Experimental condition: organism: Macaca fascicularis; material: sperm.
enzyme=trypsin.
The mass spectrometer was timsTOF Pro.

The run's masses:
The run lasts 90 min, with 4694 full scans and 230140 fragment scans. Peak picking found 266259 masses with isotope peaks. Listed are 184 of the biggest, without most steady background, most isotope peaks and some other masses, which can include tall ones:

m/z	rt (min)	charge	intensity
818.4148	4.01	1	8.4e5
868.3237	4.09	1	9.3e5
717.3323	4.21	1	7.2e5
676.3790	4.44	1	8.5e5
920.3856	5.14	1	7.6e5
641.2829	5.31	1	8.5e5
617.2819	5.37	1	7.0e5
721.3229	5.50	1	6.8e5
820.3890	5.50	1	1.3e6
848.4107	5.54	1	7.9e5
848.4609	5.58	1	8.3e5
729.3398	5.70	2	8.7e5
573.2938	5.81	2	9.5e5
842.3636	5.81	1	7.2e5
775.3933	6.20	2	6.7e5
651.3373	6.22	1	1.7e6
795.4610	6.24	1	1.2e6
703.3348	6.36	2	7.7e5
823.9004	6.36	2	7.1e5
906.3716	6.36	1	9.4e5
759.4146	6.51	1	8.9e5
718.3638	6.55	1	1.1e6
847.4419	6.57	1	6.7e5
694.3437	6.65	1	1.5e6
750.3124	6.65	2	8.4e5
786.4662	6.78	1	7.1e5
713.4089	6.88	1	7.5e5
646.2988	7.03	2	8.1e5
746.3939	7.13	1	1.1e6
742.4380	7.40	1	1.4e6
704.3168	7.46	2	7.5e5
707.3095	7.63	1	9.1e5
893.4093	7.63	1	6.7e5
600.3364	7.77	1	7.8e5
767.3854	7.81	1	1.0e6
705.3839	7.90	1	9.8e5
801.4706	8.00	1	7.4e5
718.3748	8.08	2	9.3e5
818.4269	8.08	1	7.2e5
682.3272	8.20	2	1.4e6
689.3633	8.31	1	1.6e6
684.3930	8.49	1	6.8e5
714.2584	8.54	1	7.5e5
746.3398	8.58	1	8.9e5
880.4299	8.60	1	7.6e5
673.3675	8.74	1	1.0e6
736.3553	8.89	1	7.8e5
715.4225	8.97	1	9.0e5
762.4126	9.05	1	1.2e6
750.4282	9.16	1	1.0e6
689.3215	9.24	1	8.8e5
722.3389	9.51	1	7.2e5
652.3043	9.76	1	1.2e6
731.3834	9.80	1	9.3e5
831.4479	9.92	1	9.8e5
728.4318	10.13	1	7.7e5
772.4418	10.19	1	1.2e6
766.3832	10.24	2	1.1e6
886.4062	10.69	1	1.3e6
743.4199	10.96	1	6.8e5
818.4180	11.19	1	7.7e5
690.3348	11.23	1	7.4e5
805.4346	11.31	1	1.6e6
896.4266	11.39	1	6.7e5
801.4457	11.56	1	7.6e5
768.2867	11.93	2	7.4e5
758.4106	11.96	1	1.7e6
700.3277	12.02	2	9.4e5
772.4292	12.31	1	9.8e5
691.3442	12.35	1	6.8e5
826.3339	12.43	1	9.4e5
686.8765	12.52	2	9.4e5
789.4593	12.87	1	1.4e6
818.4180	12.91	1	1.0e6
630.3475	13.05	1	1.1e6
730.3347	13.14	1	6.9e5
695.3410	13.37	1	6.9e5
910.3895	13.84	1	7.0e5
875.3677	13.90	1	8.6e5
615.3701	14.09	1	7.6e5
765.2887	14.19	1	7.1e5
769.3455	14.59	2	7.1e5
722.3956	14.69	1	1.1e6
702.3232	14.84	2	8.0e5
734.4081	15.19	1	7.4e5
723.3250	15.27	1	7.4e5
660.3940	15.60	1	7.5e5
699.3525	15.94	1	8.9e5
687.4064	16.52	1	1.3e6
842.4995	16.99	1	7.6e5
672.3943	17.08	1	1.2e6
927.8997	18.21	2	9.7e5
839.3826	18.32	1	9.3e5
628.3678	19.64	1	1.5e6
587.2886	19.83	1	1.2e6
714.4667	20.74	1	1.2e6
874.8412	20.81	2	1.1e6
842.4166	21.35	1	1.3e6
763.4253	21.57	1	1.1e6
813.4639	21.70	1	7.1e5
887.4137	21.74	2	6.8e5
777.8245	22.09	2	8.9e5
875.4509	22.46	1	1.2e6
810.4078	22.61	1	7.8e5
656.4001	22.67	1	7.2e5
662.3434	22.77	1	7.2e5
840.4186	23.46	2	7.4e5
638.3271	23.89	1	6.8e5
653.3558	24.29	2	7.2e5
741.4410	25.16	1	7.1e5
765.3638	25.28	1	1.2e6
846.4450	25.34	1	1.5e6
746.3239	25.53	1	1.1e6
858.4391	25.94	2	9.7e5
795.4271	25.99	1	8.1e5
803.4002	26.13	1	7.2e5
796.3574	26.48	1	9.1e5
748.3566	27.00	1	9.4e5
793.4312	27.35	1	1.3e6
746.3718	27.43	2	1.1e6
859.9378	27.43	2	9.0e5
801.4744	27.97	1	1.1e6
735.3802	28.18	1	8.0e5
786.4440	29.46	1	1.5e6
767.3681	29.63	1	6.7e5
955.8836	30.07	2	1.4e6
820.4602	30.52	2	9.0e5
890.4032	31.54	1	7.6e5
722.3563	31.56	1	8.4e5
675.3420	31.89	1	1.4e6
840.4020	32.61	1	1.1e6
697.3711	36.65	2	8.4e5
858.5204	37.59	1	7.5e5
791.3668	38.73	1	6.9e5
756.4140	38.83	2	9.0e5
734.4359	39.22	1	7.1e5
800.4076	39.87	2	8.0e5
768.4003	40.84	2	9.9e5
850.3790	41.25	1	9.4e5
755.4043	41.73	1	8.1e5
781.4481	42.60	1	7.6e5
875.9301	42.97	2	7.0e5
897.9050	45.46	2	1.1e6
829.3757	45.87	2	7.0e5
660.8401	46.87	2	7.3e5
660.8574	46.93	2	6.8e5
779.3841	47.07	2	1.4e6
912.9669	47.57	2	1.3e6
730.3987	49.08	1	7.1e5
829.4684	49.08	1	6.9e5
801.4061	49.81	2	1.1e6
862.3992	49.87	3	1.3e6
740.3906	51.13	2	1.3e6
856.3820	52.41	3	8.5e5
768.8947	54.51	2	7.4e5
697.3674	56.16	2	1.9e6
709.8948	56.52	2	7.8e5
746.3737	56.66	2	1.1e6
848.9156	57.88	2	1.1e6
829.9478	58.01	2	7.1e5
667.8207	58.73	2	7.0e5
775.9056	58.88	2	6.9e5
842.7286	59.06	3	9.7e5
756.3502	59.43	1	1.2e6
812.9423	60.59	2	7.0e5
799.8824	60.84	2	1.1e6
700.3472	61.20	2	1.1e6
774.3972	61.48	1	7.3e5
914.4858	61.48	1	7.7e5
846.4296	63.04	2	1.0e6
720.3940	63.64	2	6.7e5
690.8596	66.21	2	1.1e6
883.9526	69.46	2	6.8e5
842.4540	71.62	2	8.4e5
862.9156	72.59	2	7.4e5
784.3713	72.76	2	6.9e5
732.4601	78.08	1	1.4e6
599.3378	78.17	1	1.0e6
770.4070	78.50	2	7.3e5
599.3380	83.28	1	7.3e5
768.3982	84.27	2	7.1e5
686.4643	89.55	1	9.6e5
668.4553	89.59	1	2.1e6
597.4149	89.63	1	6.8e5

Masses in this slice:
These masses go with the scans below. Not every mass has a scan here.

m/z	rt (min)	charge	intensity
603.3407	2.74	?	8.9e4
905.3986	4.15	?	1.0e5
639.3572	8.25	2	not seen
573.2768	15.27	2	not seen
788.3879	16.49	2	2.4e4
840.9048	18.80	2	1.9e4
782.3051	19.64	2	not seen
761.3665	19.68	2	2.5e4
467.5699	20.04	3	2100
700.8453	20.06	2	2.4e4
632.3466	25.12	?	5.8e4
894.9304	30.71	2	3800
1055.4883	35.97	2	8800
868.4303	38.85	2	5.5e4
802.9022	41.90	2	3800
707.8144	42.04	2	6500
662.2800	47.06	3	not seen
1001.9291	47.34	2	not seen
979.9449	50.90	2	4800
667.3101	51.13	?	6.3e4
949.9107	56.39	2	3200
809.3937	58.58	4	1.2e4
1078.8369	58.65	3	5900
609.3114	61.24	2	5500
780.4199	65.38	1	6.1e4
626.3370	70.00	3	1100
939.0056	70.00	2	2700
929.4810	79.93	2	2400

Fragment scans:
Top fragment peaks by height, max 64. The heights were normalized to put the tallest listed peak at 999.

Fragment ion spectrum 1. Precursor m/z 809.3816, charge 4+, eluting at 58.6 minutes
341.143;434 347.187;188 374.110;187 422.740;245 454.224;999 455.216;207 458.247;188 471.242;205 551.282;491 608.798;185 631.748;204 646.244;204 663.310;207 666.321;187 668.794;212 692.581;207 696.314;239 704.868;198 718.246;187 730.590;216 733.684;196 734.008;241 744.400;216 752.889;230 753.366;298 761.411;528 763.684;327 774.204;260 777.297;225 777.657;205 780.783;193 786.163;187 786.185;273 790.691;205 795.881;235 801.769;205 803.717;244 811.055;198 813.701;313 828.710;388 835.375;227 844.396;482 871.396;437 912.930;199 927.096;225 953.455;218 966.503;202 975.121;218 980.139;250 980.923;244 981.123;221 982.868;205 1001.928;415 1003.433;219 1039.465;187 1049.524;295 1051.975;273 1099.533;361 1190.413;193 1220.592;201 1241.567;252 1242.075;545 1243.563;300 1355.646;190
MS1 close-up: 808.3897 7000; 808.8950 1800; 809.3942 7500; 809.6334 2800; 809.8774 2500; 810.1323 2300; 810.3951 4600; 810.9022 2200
Peak annotations: y3 347.187, b7 753.366, y16^2+ 1001.928, b19-18^2+ 1039.465, y21^2+ 1241.567, b22^2+ 1242.075
Best candidate: DAIPENLPPLTADFAEDK[Carbamyl]DVC[Carbamidomethyl]KNYQEAK 0.15 or DAIPENLPPLTADFAEDKDVC[Carbamidomethyl]KNYQEAK[Carbamyl] 0.10 or another sequence or form 0.75
These differ only in where the modification sits.

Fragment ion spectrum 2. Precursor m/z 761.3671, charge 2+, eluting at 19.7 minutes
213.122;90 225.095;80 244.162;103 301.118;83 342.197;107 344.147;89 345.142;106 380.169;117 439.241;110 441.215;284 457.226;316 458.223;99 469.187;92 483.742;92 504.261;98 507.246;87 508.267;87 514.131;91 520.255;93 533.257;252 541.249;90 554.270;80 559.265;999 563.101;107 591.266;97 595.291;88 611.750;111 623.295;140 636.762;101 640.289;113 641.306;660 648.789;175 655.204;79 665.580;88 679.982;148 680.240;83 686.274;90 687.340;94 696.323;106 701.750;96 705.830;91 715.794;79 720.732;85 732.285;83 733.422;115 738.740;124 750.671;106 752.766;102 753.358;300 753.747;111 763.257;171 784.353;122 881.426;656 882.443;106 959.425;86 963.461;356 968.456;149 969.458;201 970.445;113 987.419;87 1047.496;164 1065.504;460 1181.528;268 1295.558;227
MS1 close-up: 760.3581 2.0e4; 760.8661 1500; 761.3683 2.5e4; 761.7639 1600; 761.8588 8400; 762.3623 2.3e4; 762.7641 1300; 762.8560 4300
Peak annotations: b3 342.197, y8^2+ 441.215, b4 457.226, PSPPQ internal 507.246, y10^2+ 533.257, y5-18 541.249, b5 554.270, y5 559.265, b6-18 623.295, b6 641.306, y8 881.426, b9 963.461, y9 968.456, y10-18 1047.496, y10 1065.504, y12 1295.558
Best candidate: ILDDPSPPQPGEEK 0.99

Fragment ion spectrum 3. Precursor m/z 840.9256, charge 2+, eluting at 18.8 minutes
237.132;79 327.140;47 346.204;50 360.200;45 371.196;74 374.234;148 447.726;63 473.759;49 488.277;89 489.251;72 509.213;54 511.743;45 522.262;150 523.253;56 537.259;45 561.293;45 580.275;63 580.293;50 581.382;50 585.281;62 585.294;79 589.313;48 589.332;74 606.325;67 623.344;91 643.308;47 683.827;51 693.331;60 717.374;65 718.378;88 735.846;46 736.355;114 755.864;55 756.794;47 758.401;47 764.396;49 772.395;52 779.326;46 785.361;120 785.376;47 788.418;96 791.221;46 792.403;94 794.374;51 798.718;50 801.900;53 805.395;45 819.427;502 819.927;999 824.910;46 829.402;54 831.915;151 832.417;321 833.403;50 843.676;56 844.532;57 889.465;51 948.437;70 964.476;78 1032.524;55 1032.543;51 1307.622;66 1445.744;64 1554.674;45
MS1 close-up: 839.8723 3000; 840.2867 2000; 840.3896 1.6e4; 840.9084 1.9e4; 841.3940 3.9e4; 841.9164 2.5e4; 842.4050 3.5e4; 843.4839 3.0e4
Peak annotations: b2 237.132, y4 374.234, b5 522.262, y12^2+ 580.293, b7 693.331, y7 717.374, a8 764.396, y16^2+ 772.395, y8 788.418, b8 792.403, prec-18^2+ 831.915, prec-17^2+ 832.417, y9 889.465, b10 964.476, b13 1307.622
Best candidate: HVGDLGNVTAGK[Carbamyl]DGVAK 0.85 or another sequence or form 0.15

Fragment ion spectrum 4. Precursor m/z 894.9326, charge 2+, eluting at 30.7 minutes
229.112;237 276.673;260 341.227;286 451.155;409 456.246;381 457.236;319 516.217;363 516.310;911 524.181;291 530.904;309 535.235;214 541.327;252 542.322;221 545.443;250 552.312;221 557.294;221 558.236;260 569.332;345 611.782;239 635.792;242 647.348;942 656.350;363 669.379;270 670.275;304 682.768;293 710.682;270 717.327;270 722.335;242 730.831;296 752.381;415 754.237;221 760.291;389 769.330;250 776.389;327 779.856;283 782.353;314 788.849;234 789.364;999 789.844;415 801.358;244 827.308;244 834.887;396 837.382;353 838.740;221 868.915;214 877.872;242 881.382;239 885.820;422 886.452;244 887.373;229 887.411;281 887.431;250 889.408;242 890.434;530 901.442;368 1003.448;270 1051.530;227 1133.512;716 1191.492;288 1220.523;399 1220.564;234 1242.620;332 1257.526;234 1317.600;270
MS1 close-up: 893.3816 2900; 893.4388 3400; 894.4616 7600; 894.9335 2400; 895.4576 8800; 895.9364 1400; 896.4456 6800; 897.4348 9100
Peak annotations: b4 456.246, y4 516.310, a5 541.327, b5-17 552.312, b5 569.332, y5 647.348, b6 656.350, b7-18 752.381, y6 776.389, y13-18^2+ 779.856, y13^2+ 788.849, y7 890.434, y9 1133.512, y10 1220.564
Best candidate: VIQDLSNENEMLQQK 0.99

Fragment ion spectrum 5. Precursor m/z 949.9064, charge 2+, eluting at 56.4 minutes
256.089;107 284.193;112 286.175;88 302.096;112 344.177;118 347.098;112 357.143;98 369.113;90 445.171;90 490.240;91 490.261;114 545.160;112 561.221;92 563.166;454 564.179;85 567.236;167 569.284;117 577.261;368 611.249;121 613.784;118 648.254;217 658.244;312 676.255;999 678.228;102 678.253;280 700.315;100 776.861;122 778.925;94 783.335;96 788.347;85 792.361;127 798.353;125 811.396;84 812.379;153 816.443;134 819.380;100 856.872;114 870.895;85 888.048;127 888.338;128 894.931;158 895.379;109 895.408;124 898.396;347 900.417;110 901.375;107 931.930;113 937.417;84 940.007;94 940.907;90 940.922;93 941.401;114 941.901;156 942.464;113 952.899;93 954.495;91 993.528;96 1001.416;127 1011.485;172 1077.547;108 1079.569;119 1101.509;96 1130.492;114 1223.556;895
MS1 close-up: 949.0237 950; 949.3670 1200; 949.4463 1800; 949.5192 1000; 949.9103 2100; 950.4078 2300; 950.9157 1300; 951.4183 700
Peak annotations: b3 347.098, y3 490.240, b5-18 545.160, b5 563.166, y4 577.261, b6-18 658.244, b6 676.255, y13^2+ 776.861, y14^2+ 856.872, b8 888.338, y7 898.396, prec-18^2+ 940.907, prec-17^2+ 941.401, prec-17^2+ M+1 941.901, b9 1001.416, y8 1011.485, y10 1223.556
Best candidate: DAC[Carbamidomethyl]TDLPDISYASWER 0.99

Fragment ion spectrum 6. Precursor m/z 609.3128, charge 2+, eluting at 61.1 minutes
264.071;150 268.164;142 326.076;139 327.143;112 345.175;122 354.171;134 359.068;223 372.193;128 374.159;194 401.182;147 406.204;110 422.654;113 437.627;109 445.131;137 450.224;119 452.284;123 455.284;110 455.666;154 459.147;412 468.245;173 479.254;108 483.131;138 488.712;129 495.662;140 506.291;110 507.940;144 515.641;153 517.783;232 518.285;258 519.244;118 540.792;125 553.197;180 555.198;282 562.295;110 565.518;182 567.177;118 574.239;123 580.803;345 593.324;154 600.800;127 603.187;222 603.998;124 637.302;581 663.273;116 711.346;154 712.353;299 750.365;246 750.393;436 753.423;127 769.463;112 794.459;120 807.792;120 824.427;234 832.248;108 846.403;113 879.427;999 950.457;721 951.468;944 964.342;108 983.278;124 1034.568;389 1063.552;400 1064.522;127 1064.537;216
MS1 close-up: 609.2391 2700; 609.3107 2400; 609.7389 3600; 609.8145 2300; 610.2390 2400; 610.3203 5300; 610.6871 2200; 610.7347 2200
Peak annotations: b3 268.164, b5-18 450.224, b5 468.245, EIEF internal 519.244, y9^2+ 580.803, prec-17^2+ 600.800, y4 637.302, y5 750.393, y6 879.427, y7 950.457, y8 1063.552
Best candidate: GPLAEIEFWR 0.99

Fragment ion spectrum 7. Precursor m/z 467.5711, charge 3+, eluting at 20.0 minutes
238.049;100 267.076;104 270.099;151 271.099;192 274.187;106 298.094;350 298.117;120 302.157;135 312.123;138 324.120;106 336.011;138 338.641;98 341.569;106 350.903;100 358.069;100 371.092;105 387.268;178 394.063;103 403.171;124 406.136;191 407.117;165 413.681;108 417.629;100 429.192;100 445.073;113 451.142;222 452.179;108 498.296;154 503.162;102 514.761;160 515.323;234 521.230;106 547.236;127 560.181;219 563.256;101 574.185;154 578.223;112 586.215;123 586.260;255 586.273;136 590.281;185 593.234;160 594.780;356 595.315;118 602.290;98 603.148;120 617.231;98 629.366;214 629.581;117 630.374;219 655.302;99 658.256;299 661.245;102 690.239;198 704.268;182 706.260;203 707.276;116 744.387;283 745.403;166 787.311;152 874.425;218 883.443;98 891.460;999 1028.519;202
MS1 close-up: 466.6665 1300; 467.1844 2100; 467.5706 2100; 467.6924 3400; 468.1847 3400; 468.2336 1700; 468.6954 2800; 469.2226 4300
Peak annotations: y2 274.187, y3 387.268, y4-17 498.296, y8^2+ 514.761, y4 515.323, y9-17^2+ 586.260, y9^2+ 594.780, y5 629.366, y6 744.387, y7-17 874.425, y7 891.460, y8 1028.519
Best candidate: VIC[Carbamidomethyl]HFDNQLVR 0.99

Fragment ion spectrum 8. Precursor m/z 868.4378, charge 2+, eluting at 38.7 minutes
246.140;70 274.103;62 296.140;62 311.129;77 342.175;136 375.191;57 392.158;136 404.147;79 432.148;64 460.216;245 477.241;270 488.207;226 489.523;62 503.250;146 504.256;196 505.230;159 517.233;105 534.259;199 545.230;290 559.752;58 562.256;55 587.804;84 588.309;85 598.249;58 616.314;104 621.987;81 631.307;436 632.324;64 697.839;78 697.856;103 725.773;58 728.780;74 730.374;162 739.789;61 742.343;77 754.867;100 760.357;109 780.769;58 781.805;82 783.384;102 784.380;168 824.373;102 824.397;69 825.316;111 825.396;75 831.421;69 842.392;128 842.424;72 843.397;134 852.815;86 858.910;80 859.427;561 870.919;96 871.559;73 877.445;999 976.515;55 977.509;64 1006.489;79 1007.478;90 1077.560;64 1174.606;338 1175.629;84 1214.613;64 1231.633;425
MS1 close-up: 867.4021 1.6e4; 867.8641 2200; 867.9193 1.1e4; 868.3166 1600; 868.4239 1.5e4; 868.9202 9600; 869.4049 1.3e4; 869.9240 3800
Peak annotations: b4 342.175, y3 375.191, a5 477.241, b5-17 488.207, y4 503.250, b5 505.230, a6 534.259, b6-17 545.230, b6 562.256, y10^2+ 587.804, y10^2+ M+1 588.309, y11^2+ 616.314, y5 631.307, y12^2+ 697.856, y6 730.374, b8-18 742.343, y13^2+ 754.867, b8 760.357, y14^2+ 783.384, b9-17 842.392, b9-17 M+1 843.397, b9 859.427, y7 877.445, y8 976.515, b10 1006.489, y9 1077.560, y10 1174.606, y11-17 1214.613, y11 1231.633
Best candidate: LGGNYGPTVFVQQEAR 0.99

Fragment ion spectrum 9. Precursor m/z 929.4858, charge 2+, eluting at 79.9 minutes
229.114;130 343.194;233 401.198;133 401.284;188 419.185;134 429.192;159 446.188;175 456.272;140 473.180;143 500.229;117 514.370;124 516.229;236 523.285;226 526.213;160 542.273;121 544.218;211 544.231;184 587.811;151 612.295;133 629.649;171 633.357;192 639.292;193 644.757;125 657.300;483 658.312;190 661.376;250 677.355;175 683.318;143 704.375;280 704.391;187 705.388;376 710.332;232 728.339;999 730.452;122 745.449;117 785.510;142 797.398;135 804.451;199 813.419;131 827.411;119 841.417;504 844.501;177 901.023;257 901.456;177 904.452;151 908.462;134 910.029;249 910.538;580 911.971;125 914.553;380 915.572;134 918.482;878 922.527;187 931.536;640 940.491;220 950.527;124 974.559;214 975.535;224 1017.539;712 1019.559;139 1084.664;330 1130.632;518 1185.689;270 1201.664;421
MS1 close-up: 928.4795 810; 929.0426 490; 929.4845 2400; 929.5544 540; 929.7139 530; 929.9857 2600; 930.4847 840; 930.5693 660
Peak annotations: b2 229.114, LADE internal 429.192, b5-18 526.213, b5 544.231, y5 633.357, b6-18 639.292, b6 657.300, y6 704.391, b7-18 710.332, b7 728.339, b8 841.417, y8-17 901.456, y8 918.482, b9 940.491, y9 1017.539, y10 1130.632, y11 1201.664
Best candidate: DLADELALVDVASDK[Carbamyl]LK 0.80 or DLADELALVDVASDKLK[Carbamyl] 0.05
These differ only in where the modification sits.

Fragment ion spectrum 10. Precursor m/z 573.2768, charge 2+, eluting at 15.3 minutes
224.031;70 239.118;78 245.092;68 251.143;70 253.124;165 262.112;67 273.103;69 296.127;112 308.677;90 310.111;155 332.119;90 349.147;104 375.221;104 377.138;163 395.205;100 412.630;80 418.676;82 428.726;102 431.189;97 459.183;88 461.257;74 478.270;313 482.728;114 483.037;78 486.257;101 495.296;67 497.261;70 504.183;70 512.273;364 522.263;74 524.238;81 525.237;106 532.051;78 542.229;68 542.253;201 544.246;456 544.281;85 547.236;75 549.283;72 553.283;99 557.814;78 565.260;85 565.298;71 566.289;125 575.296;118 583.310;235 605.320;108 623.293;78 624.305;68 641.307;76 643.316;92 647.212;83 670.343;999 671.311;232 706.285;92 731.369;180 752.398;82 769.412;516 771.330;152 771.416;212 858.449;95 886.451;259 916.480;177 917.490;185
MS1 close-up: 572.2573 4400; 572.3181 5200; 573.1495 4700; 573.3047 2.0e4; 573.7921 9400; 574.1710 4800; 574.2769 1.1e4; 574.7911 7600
Peak annotations: a3 349.147, y3 375.221, b3 377.138, b4-17 459.183, y4 512.273, y5-18 565.298, y5-17 566.289, y5 583.310, y6 670.343, y7-17 752.398, y7 769.412, b7 771.330, y8 916.480, y8 M+1 917.490
Best candidate: DNFVSAHLDK 0.99

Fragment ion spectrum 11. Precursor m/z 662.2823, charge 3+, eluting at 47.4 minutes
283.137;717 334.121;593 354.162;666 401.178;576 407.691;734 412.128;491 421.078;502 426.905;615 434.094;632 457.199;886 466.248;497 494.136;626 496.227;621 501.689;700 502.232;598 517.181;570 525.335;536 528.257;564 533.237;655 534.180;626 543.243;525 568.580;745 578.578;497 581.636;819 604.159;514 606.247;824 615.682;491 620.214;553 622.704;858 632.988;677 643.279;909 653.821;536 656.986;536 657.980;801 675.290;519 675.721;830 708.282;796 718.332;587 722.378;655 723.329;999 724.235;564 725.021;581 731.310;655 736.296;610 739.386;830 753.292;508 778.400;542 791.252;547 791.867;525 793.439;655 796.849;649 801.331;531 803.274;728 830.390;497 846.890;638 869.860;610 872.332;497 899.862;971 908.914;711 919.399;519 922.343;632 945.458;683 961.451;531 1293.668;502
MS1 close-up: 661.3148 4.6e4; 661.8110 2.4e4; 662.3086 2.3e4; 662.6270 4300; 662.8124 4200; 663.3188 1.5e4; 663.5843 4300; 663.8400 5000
Peak annotations: no assignments
Best candidate: no reliable match

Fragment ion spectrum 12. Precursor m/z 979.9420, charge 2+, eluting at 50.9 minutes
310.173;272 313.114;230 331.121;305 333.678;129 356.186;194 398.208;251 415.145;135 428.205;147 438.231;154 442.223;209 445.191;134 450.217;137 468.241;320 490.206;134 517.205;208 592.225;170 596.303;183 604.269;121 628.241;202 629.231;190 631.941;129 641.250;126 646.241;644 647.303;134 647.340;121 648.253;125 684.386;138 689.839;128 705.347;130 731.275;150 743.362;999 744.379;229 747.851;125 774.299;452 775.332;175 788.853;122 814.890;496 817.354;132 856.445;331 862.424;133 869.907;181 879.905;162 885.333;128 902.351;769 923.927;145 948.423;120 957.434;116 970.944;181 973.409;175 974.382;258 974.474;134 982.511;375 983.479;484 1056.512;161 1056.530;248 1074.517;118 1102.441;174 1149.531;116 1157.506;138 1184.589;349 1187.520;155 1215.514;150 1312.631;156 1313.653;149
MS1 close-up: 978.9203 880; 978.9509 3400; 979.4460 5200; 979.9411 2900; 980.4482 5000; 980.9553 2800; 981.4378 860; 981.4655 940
Peak annotations: y2 310.173, b3-18 313.114, b3 331.121, QAEI internal 442.223, y4 468.241, b4 517.205, y5 596.303, b5-18 628.241, b5-17 629.231, b5 646.241, y6 743.362, b6 774.299, y7 856.445, y14-17^2+ 869.907, b7-17 885.333, b7 902.351, prec-17^2+ 970.944, b8 973.409, y9 1056.530, b9 1102.441, y10 1184.589, a10 1187.520, b10 1215.514, y11 1312.631
Best candidate: DSQWEQQAEIFQASYK at M+1 0.90

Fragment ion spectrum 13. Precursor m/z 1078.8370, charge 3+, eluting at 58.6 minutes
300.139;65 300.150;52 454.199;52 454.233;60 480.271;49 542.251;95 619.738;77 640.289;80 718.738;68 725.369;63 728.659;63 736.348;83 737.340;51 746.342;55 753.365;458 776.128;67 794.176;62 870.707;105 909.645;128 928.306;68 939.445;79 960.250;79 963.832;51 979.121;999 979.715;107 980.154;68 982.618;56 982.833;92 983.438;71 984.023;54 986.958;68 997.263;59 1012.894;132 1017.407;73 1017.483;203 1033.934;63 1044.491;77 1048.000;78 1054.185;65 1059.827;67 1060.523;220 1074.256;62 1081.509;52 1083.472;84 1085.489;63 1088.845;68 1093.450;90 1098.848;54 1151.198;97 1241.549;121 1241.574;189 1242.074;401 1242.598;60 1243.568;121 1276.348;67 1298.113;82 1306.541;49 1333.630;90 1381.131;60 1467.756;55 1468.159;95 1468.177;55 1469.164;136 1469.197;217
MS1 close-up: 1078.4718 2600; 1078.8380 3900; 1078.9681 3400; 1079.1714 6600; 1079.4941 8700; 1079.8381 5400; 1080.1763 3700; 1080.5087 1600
Peak annotations: b3 300.150, y8^2+ 542.251, b6 640.289, b7-17 736.348, b7 753.365, y25^3+ 979.121, y8 1083.472, y21^2+ 1241.574, b22^2+ 1242.074, y22^2+ 1298.113, y25^2+ 1468.177
Best candidate: DAIPENLPPLTADFAEDKDVC[Carbamidomethyl]K[Carbamyl]NYQEAK 0.25 or DAIPENLPPLTADFAEDKDVC[Carbamidomethyl]KNYQEAK[Carbamyl] 0.05 or another sequence or form 0.70
These differ only in where the modification sits.

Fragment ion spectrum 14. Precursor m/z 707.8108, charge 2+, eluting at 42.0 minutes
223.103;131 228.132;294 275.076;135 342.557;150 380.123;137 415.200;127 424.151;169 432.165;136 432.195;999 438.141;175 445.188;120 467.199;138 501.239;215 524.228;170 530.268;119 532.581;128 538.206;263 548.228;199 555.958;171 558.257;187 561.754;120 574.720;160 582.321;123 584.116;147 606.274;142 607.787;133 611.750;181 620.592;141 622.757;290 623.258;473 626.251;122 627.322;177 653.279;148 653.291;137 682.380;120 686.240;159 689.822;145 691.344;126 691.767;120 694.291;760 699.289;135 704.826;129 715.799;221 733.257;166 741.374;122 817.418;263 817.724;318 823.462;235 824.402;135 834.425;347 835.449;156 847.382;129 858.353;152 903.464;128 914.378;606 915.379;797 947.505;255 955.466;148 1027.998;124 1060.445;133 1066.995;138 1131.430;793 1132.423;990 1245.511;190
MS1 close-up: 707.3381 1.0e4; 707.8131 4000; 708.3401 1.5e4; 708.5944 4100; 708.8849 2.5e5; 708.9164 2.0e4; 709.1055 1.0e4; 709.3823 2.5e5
Peak annotations: y3 432.195, GC[Carbamidomethyl]GY internal 438.141, b5 501.239, a6 530.268, b6 558.257, y10^2+ 622.757, y5 694.291, prec-17^2+ 699.289, y7 914.378, y9 1131.430, y9 M+1 1132.423
Best candidate: GIIGC[Carbamidomethyl]GYFDPC[Carbamidomethyl]R 0.75 or another sequence or form 0.25

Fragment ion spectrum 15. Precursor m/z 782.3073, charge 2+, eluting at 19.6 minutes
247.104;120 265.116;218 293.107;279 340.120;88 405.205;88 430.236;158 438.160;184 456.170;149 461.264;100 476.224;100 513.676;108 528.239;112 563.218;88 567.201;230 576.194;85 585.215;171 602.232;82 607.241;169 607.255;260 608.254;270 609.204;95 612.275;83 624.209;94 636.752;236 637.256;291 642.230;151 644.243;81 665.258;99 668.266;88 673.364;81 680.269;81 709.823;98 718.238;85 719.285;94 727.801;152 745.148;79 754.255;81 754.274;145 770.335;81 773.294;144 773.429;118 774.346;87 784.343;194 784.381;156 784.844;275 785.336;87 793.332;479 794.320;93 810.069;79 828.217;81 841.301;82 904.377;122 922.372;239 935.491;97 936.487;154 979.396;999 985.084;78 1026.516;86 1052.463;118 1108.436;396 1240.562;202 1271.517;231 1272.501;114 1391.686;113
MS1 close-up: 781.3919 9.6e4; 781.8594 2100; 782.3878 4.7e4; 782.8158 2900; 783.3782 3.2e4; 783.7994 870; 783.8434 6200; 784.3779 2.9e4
Peak annotations: a2 265.116, b2 293.107, b3-18 438.160, b3 456.170, b4-18 567.201, b4 585.215, y5 607.255, b5 642.230, prec-18^2+ 773.294, y6 793.332, y7-18 904.377, y7 922.372, y8 979.396, y9 1108.436, y10 1271.517
Best candidate: EYYEGEWC[Carbamidomethyl]GSQR 0.99

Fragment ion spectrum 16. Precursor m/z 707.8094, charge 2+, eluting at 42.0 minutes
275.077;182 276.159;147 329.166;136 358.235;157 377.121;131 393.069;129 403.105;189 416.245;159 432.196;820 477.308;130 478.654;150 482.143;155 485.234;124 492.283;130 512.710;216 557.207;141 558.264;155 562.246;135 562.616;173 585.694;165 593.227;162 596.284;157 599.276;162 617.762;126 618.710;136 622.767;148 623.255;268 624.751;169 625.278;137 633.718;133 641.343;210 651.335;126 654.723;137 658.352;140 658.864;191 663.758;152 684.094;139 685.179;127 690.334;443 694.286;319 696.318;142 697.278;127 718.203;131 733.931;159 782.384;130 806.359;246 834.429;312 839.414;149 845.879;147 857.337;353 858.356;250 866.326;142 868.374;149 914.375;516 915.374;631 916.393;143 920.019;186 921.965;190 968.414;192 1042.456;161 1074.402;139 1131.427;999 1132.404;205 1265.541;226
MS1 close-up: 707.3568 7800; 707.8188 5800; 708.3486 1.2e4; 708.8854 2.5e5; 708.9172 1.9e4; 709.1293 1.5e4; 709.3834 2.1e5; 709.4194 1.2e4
Peak annotations: GC[Carbamidomethyl]G internal 275.077, y3 432.196, y9-18^2+ 557.207, b6 558.264, y10^2+ 622.767, y5 694.286, y6 857.337, y7 914.375, y8 1074.402, y9 1131.427
Best candidate: GIIGC[Carbamidomethyl]GYFDPC[Carbamidomethyl]R 0.99

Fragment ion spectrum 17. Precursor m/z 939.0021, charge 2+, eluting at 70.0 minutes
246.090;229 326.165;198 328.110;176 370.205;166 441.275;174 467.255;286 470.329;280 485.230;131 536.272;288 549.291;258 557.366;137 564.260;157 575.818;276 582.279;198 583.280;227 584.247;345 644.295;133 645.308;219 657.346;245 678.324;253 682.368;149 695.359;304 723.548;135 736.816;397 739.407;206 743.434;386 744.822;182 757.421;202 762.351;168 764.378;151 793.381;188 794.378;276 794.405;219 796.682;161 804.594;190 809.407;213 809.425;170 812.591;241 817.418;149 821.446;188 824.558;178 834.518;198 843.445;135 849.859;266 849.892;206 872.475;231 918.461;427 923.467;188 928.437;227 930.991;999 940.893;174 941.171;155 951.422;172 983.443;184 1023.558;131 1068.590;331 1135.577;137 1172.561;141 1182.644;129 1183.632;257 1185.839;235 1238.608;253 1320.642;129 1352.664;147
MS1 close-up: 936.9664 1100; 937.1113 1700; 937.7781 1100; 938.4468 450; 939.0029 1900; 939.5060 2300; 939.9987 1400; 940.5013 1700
Peak annotations: b4 467.255, y4 470.329, y5 557.366, b5-18 564.260, b5 582.279, b6-17 678.324, b6 695.359, y6 743.434, b7 809.407, y7 872.475, y9 1068.590, y10 1182.644, b11 1320.642
Best candidate: PQLQDINPVEWSPILK 0.99

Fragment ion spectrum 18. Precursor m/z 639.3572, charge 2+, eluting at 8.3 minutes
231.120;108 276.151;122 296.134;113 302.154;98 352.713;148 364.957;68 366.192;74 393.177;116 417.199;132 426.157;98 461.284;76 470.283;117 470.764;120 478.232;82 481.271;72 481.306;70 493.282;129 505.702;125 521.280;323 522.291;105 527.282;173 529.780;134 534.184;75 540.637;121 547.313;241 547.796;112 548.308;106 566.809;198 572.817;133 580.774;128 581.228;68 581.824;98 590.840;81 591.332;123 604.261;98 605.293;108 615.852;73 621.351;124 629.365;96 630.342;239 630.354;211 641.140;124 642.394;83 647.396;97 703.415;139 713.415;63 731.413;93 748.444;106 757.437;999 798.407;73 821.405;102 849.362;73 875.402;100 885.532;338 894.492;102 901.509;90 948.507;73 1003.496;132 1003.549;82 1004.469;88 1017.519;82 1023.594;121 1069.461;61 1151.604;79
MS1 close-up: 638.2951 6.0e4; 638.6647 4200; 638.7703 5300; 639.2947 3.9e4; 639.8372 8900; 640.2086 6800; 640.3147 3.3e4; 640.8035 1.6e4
Peak annotations: y2 276.151, SAH internal 296.134, b4 393.177, y4-17 417.199, b10-17^2+ 493.282, b5 521.280, y5 547.313, y11-18^2+ 581.824, y11^2+ 590.840, prec-18^2+ 630.354, y6-18 642.394, a7 703.415, b7-18 713.415, b7 731.413, y7 757.437, y8 885.532, b9 901.509
Best candidate: PSAHKPLLGTEK 0.99

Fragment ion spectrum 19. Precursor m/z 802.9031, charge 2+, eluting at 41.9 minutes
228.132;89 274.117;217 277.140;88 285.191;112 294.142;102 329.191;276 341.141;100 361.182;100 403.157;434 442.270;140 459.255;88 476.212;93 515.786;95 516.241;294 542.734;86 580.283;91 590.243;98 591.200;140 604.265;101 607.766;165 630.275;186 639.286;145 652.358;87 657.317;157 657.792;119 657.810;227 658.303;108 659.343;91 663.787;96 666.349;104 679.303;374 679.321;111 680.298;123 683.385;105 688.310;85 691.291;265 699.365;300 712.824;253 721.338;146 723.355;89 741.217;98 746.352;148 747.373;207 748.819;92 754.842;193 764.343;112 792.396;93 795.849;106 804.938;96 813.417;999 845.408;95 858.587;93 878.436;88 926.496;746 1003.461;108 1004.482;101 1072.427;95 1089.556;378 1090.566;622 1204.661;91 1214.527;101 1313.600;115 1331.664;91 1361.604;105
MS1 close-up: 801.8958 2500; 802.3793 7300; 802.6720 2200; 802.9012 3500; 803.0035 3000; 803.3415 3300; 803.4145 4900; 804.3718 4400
Peak annotations: LN internal 228.132, b2 274.117, y3 329.191, b3 403.157, y4 442.270, b4 516.241, y11^2+ 666.349, b5 679.303, y6 699.365, y12^2+ 746.352, b6 792.396, y7 813.417, y8 926.496, y9 1089.556, y11 1331.664
Best candidate: IC[Carbamidomethyl]ELYLNEQIGPR 0.99

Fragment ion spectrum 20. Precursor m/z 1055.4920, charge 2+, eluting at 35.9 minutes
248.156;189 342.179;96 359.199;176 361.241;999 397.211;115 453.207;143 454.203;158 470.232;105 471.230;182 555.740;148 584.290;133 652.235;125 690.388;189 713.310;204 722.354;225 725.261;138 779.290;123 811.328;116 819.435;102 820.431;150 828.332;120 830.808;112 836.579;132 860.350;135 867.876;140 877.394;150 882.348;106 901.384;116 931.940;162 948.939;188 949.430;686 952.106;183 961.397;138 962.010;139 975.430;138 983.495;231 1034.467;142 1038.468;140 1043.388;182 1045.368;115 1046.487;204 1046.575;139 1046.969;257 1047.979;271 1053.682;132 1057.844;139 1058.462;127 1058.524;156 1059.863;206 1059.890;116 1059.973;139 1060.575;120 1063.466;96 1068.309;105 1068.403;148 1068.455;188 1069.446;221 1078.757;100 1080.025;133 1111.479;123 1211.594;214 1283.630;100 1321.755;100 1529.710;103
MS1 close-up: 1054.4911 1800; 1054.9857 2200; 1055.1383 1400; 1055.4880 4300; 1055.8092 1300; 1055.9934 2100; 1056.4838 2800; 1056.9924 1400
Peak annotations: y2 248.156, b3 342.179, y3 361.241, b4-17 453.207, b4 470.232, b5 584.290, y6 690.388, b6 713.310, b7-17 811.328, y7 819.435, b7 828.332, b8-17 882.348, y16^2+ 948.939, prec-18^2+ 1046.487, prec-17^2+ 1046.969, b10-17 1111.479, y10 1211.594
Best candidate: NVQQNEDATQYEESILTK 0.99

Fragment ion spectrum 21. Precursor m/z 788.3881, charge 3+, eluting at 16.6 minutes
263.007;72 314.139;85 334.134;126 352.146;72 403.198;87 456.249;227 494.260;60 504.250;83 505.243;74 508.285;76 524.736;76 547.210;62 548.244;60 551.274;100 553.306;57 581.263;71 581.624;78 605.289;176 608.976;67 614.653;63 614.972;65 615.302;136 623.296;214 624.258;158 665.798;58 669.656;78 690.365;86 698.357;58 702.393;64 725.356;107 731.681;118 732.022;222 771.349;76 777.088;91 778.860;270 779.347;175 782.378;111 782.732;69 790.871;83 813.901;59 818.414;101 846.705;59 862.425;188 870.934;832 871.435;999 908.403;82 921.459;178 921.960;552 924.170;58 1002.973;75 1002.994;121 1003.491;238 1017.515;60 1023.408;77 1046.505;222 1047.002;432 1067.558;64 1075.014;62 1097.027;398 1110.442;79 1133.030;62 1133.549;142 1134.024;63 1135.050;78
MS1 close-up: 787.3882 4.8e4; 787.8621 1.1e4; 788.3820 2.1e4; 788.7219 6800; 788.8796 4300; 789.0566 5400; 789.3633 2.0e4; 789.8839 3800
Peak annotations: no assignments
Best candidate: no peptide assigned

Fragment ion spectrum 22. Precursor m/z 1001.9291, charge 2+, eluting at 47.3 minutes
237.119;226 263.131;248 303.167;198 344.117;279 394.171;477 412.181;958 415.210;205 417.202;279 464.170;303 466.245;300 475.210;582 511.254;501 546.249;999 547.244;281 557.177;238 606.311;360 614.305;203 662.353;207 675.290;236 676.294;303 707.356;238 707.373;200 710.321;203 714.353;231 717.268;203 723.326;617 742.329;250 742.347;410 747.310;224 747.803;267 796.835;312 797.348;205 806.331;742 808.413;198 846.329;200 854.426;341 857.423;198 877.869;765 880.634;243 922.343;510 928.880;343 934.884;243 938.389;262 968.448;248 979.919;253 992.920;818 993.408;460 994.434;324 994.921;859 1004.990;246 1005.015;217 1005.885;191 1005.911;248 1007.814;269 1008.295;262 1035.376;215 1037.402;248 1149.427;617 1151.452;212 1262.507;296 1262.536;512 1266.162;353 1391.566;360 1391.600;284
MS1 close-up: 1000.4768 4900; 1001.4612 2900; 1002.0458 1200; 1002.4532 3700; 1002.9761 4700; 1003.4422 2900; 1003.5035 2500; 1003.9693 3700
Peak annotations: NND internal 344.117, b3-18 394.171, b3 412.181, y3 415.210, b4 511.254, y4 546.249, y5 675.290, b6-18 723.326, y6 806.331, b7 854.426, y14^2+ 877.869, b15^2+ 928.880, prec-18^2+ 992.920, prec-17^2+ 993.408, y9 1149.427, y10 1262.536, y11 1391.566
Best candidate: FTYVTELNNDMEMMHK 0.99

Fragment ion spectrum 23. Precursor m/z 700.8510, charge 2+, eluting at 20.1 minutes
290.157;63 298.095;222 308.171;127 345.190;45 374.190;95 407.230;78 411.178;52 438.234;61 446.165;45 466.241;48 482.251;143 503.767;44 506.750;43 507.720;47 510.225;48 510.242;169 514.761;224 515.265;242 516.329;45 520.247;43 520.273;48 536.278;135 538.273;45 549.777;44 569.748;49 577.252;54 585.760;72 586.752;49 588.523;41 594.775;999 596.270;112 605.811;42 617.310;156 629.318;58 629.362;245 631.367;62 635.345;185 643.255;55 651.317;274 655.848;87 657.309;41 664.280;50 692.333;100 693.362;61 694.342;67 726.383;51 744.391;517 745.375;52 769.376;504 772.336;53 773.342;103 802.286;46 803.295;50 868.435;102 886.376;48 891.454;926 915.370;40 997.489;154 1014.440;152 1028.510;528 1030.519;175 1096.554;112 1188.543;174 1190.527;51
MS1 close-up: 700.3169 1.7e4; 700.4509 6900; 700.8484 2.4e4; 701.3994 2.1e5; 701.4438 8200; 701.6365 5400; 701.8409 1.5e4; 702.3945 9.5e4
The same neutral mass as scan 7, in a different charge state and at about the same time. Shared peaks include scan 7's y5, y6, y7, y8, y8^2+ and y9^2+.
Peak annotations: C[Carbamidomethyl]H internal 298.095, a3 345.190, IC[Carbamidomethyl]H internal 411.178, a4 482.251, b8^2+ 507.720, b4 510.242, y8^2+ 514.761, y8^2+ M+1 515.265, y9^2+ 594.775, a5 629.318, y5 629.362, y10^2+ 651.317, b5 657.309, prec-17^2+ 692.333, y6-18 726.383, y6 744.391, b6 772.336, b7 886.376, y7 891.454, b8 1014.440, y8 1028.510, y9 1188.543
Best candidate: VIC[Carbamidomethyl]HFDNQLVR 0.99

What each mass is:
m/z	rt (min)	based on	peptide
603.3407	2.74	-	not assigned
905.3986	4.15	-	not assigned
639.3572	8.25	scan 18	PSAHKPLLGTEK
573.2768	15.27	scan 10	DNFVSAHLDK
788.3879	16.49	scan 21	not assigned
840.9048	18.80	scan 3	HVGDLGNVTAGK[Carbamyl]DGVAK
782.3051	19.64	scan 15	EYYEGEWC[Carbamidomethyl]GSQR
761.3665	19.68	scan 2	ILDDPSPPQPGEEK
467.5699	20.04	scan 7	VIC[Carbamidomethyl]HFDNQLVR
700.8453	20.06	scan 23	VIC[Carbamidomethyl]HFDNQLVR
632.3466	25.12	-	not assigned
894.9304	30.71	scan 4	VIQDLSNENEMLQQK
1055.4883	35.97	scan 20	NVQQNEDATQYEESILTK
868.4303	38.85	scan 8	LGGNYGPTVFVQQEAR
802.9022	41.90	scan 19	IC[Carbamidomethyl]ELYLNEQIGPR
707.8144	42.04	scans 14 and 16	GIIGC[Carbamidomethyl]GYFDPC[Carbamidomethyl]R
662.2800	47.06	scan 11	not assigned
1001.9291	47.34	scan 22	FTYVTELNNDMEMMHK
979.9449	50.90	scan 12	DSQWEQQAEIFQASYK at M+1
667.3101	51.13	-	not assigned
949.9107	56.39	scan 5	DAC[Carbamidomethyl]TDLPDISYASWER
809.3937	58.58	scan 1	DAIPENLPPLTADFAEDK[Carbamyl]DVC[Carbamidomethyl]KNYQEAK (only a guess)
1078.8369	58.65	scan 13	DAIPENLPPLTADFAEDKDVC[Carbamidomethyl]K[Carbamyl]NYQEAK (only a guess)
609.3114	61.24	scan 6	GPLAEIEFWR
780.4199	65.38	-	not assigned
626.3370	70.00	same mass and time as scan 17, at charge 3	PQLQDINPVEWSPILK
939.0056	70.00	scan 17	PQLQDINPVEWSPILK
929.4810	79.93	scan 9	DLADELALVDVASDK[Carbamyl]LK (site uncertain)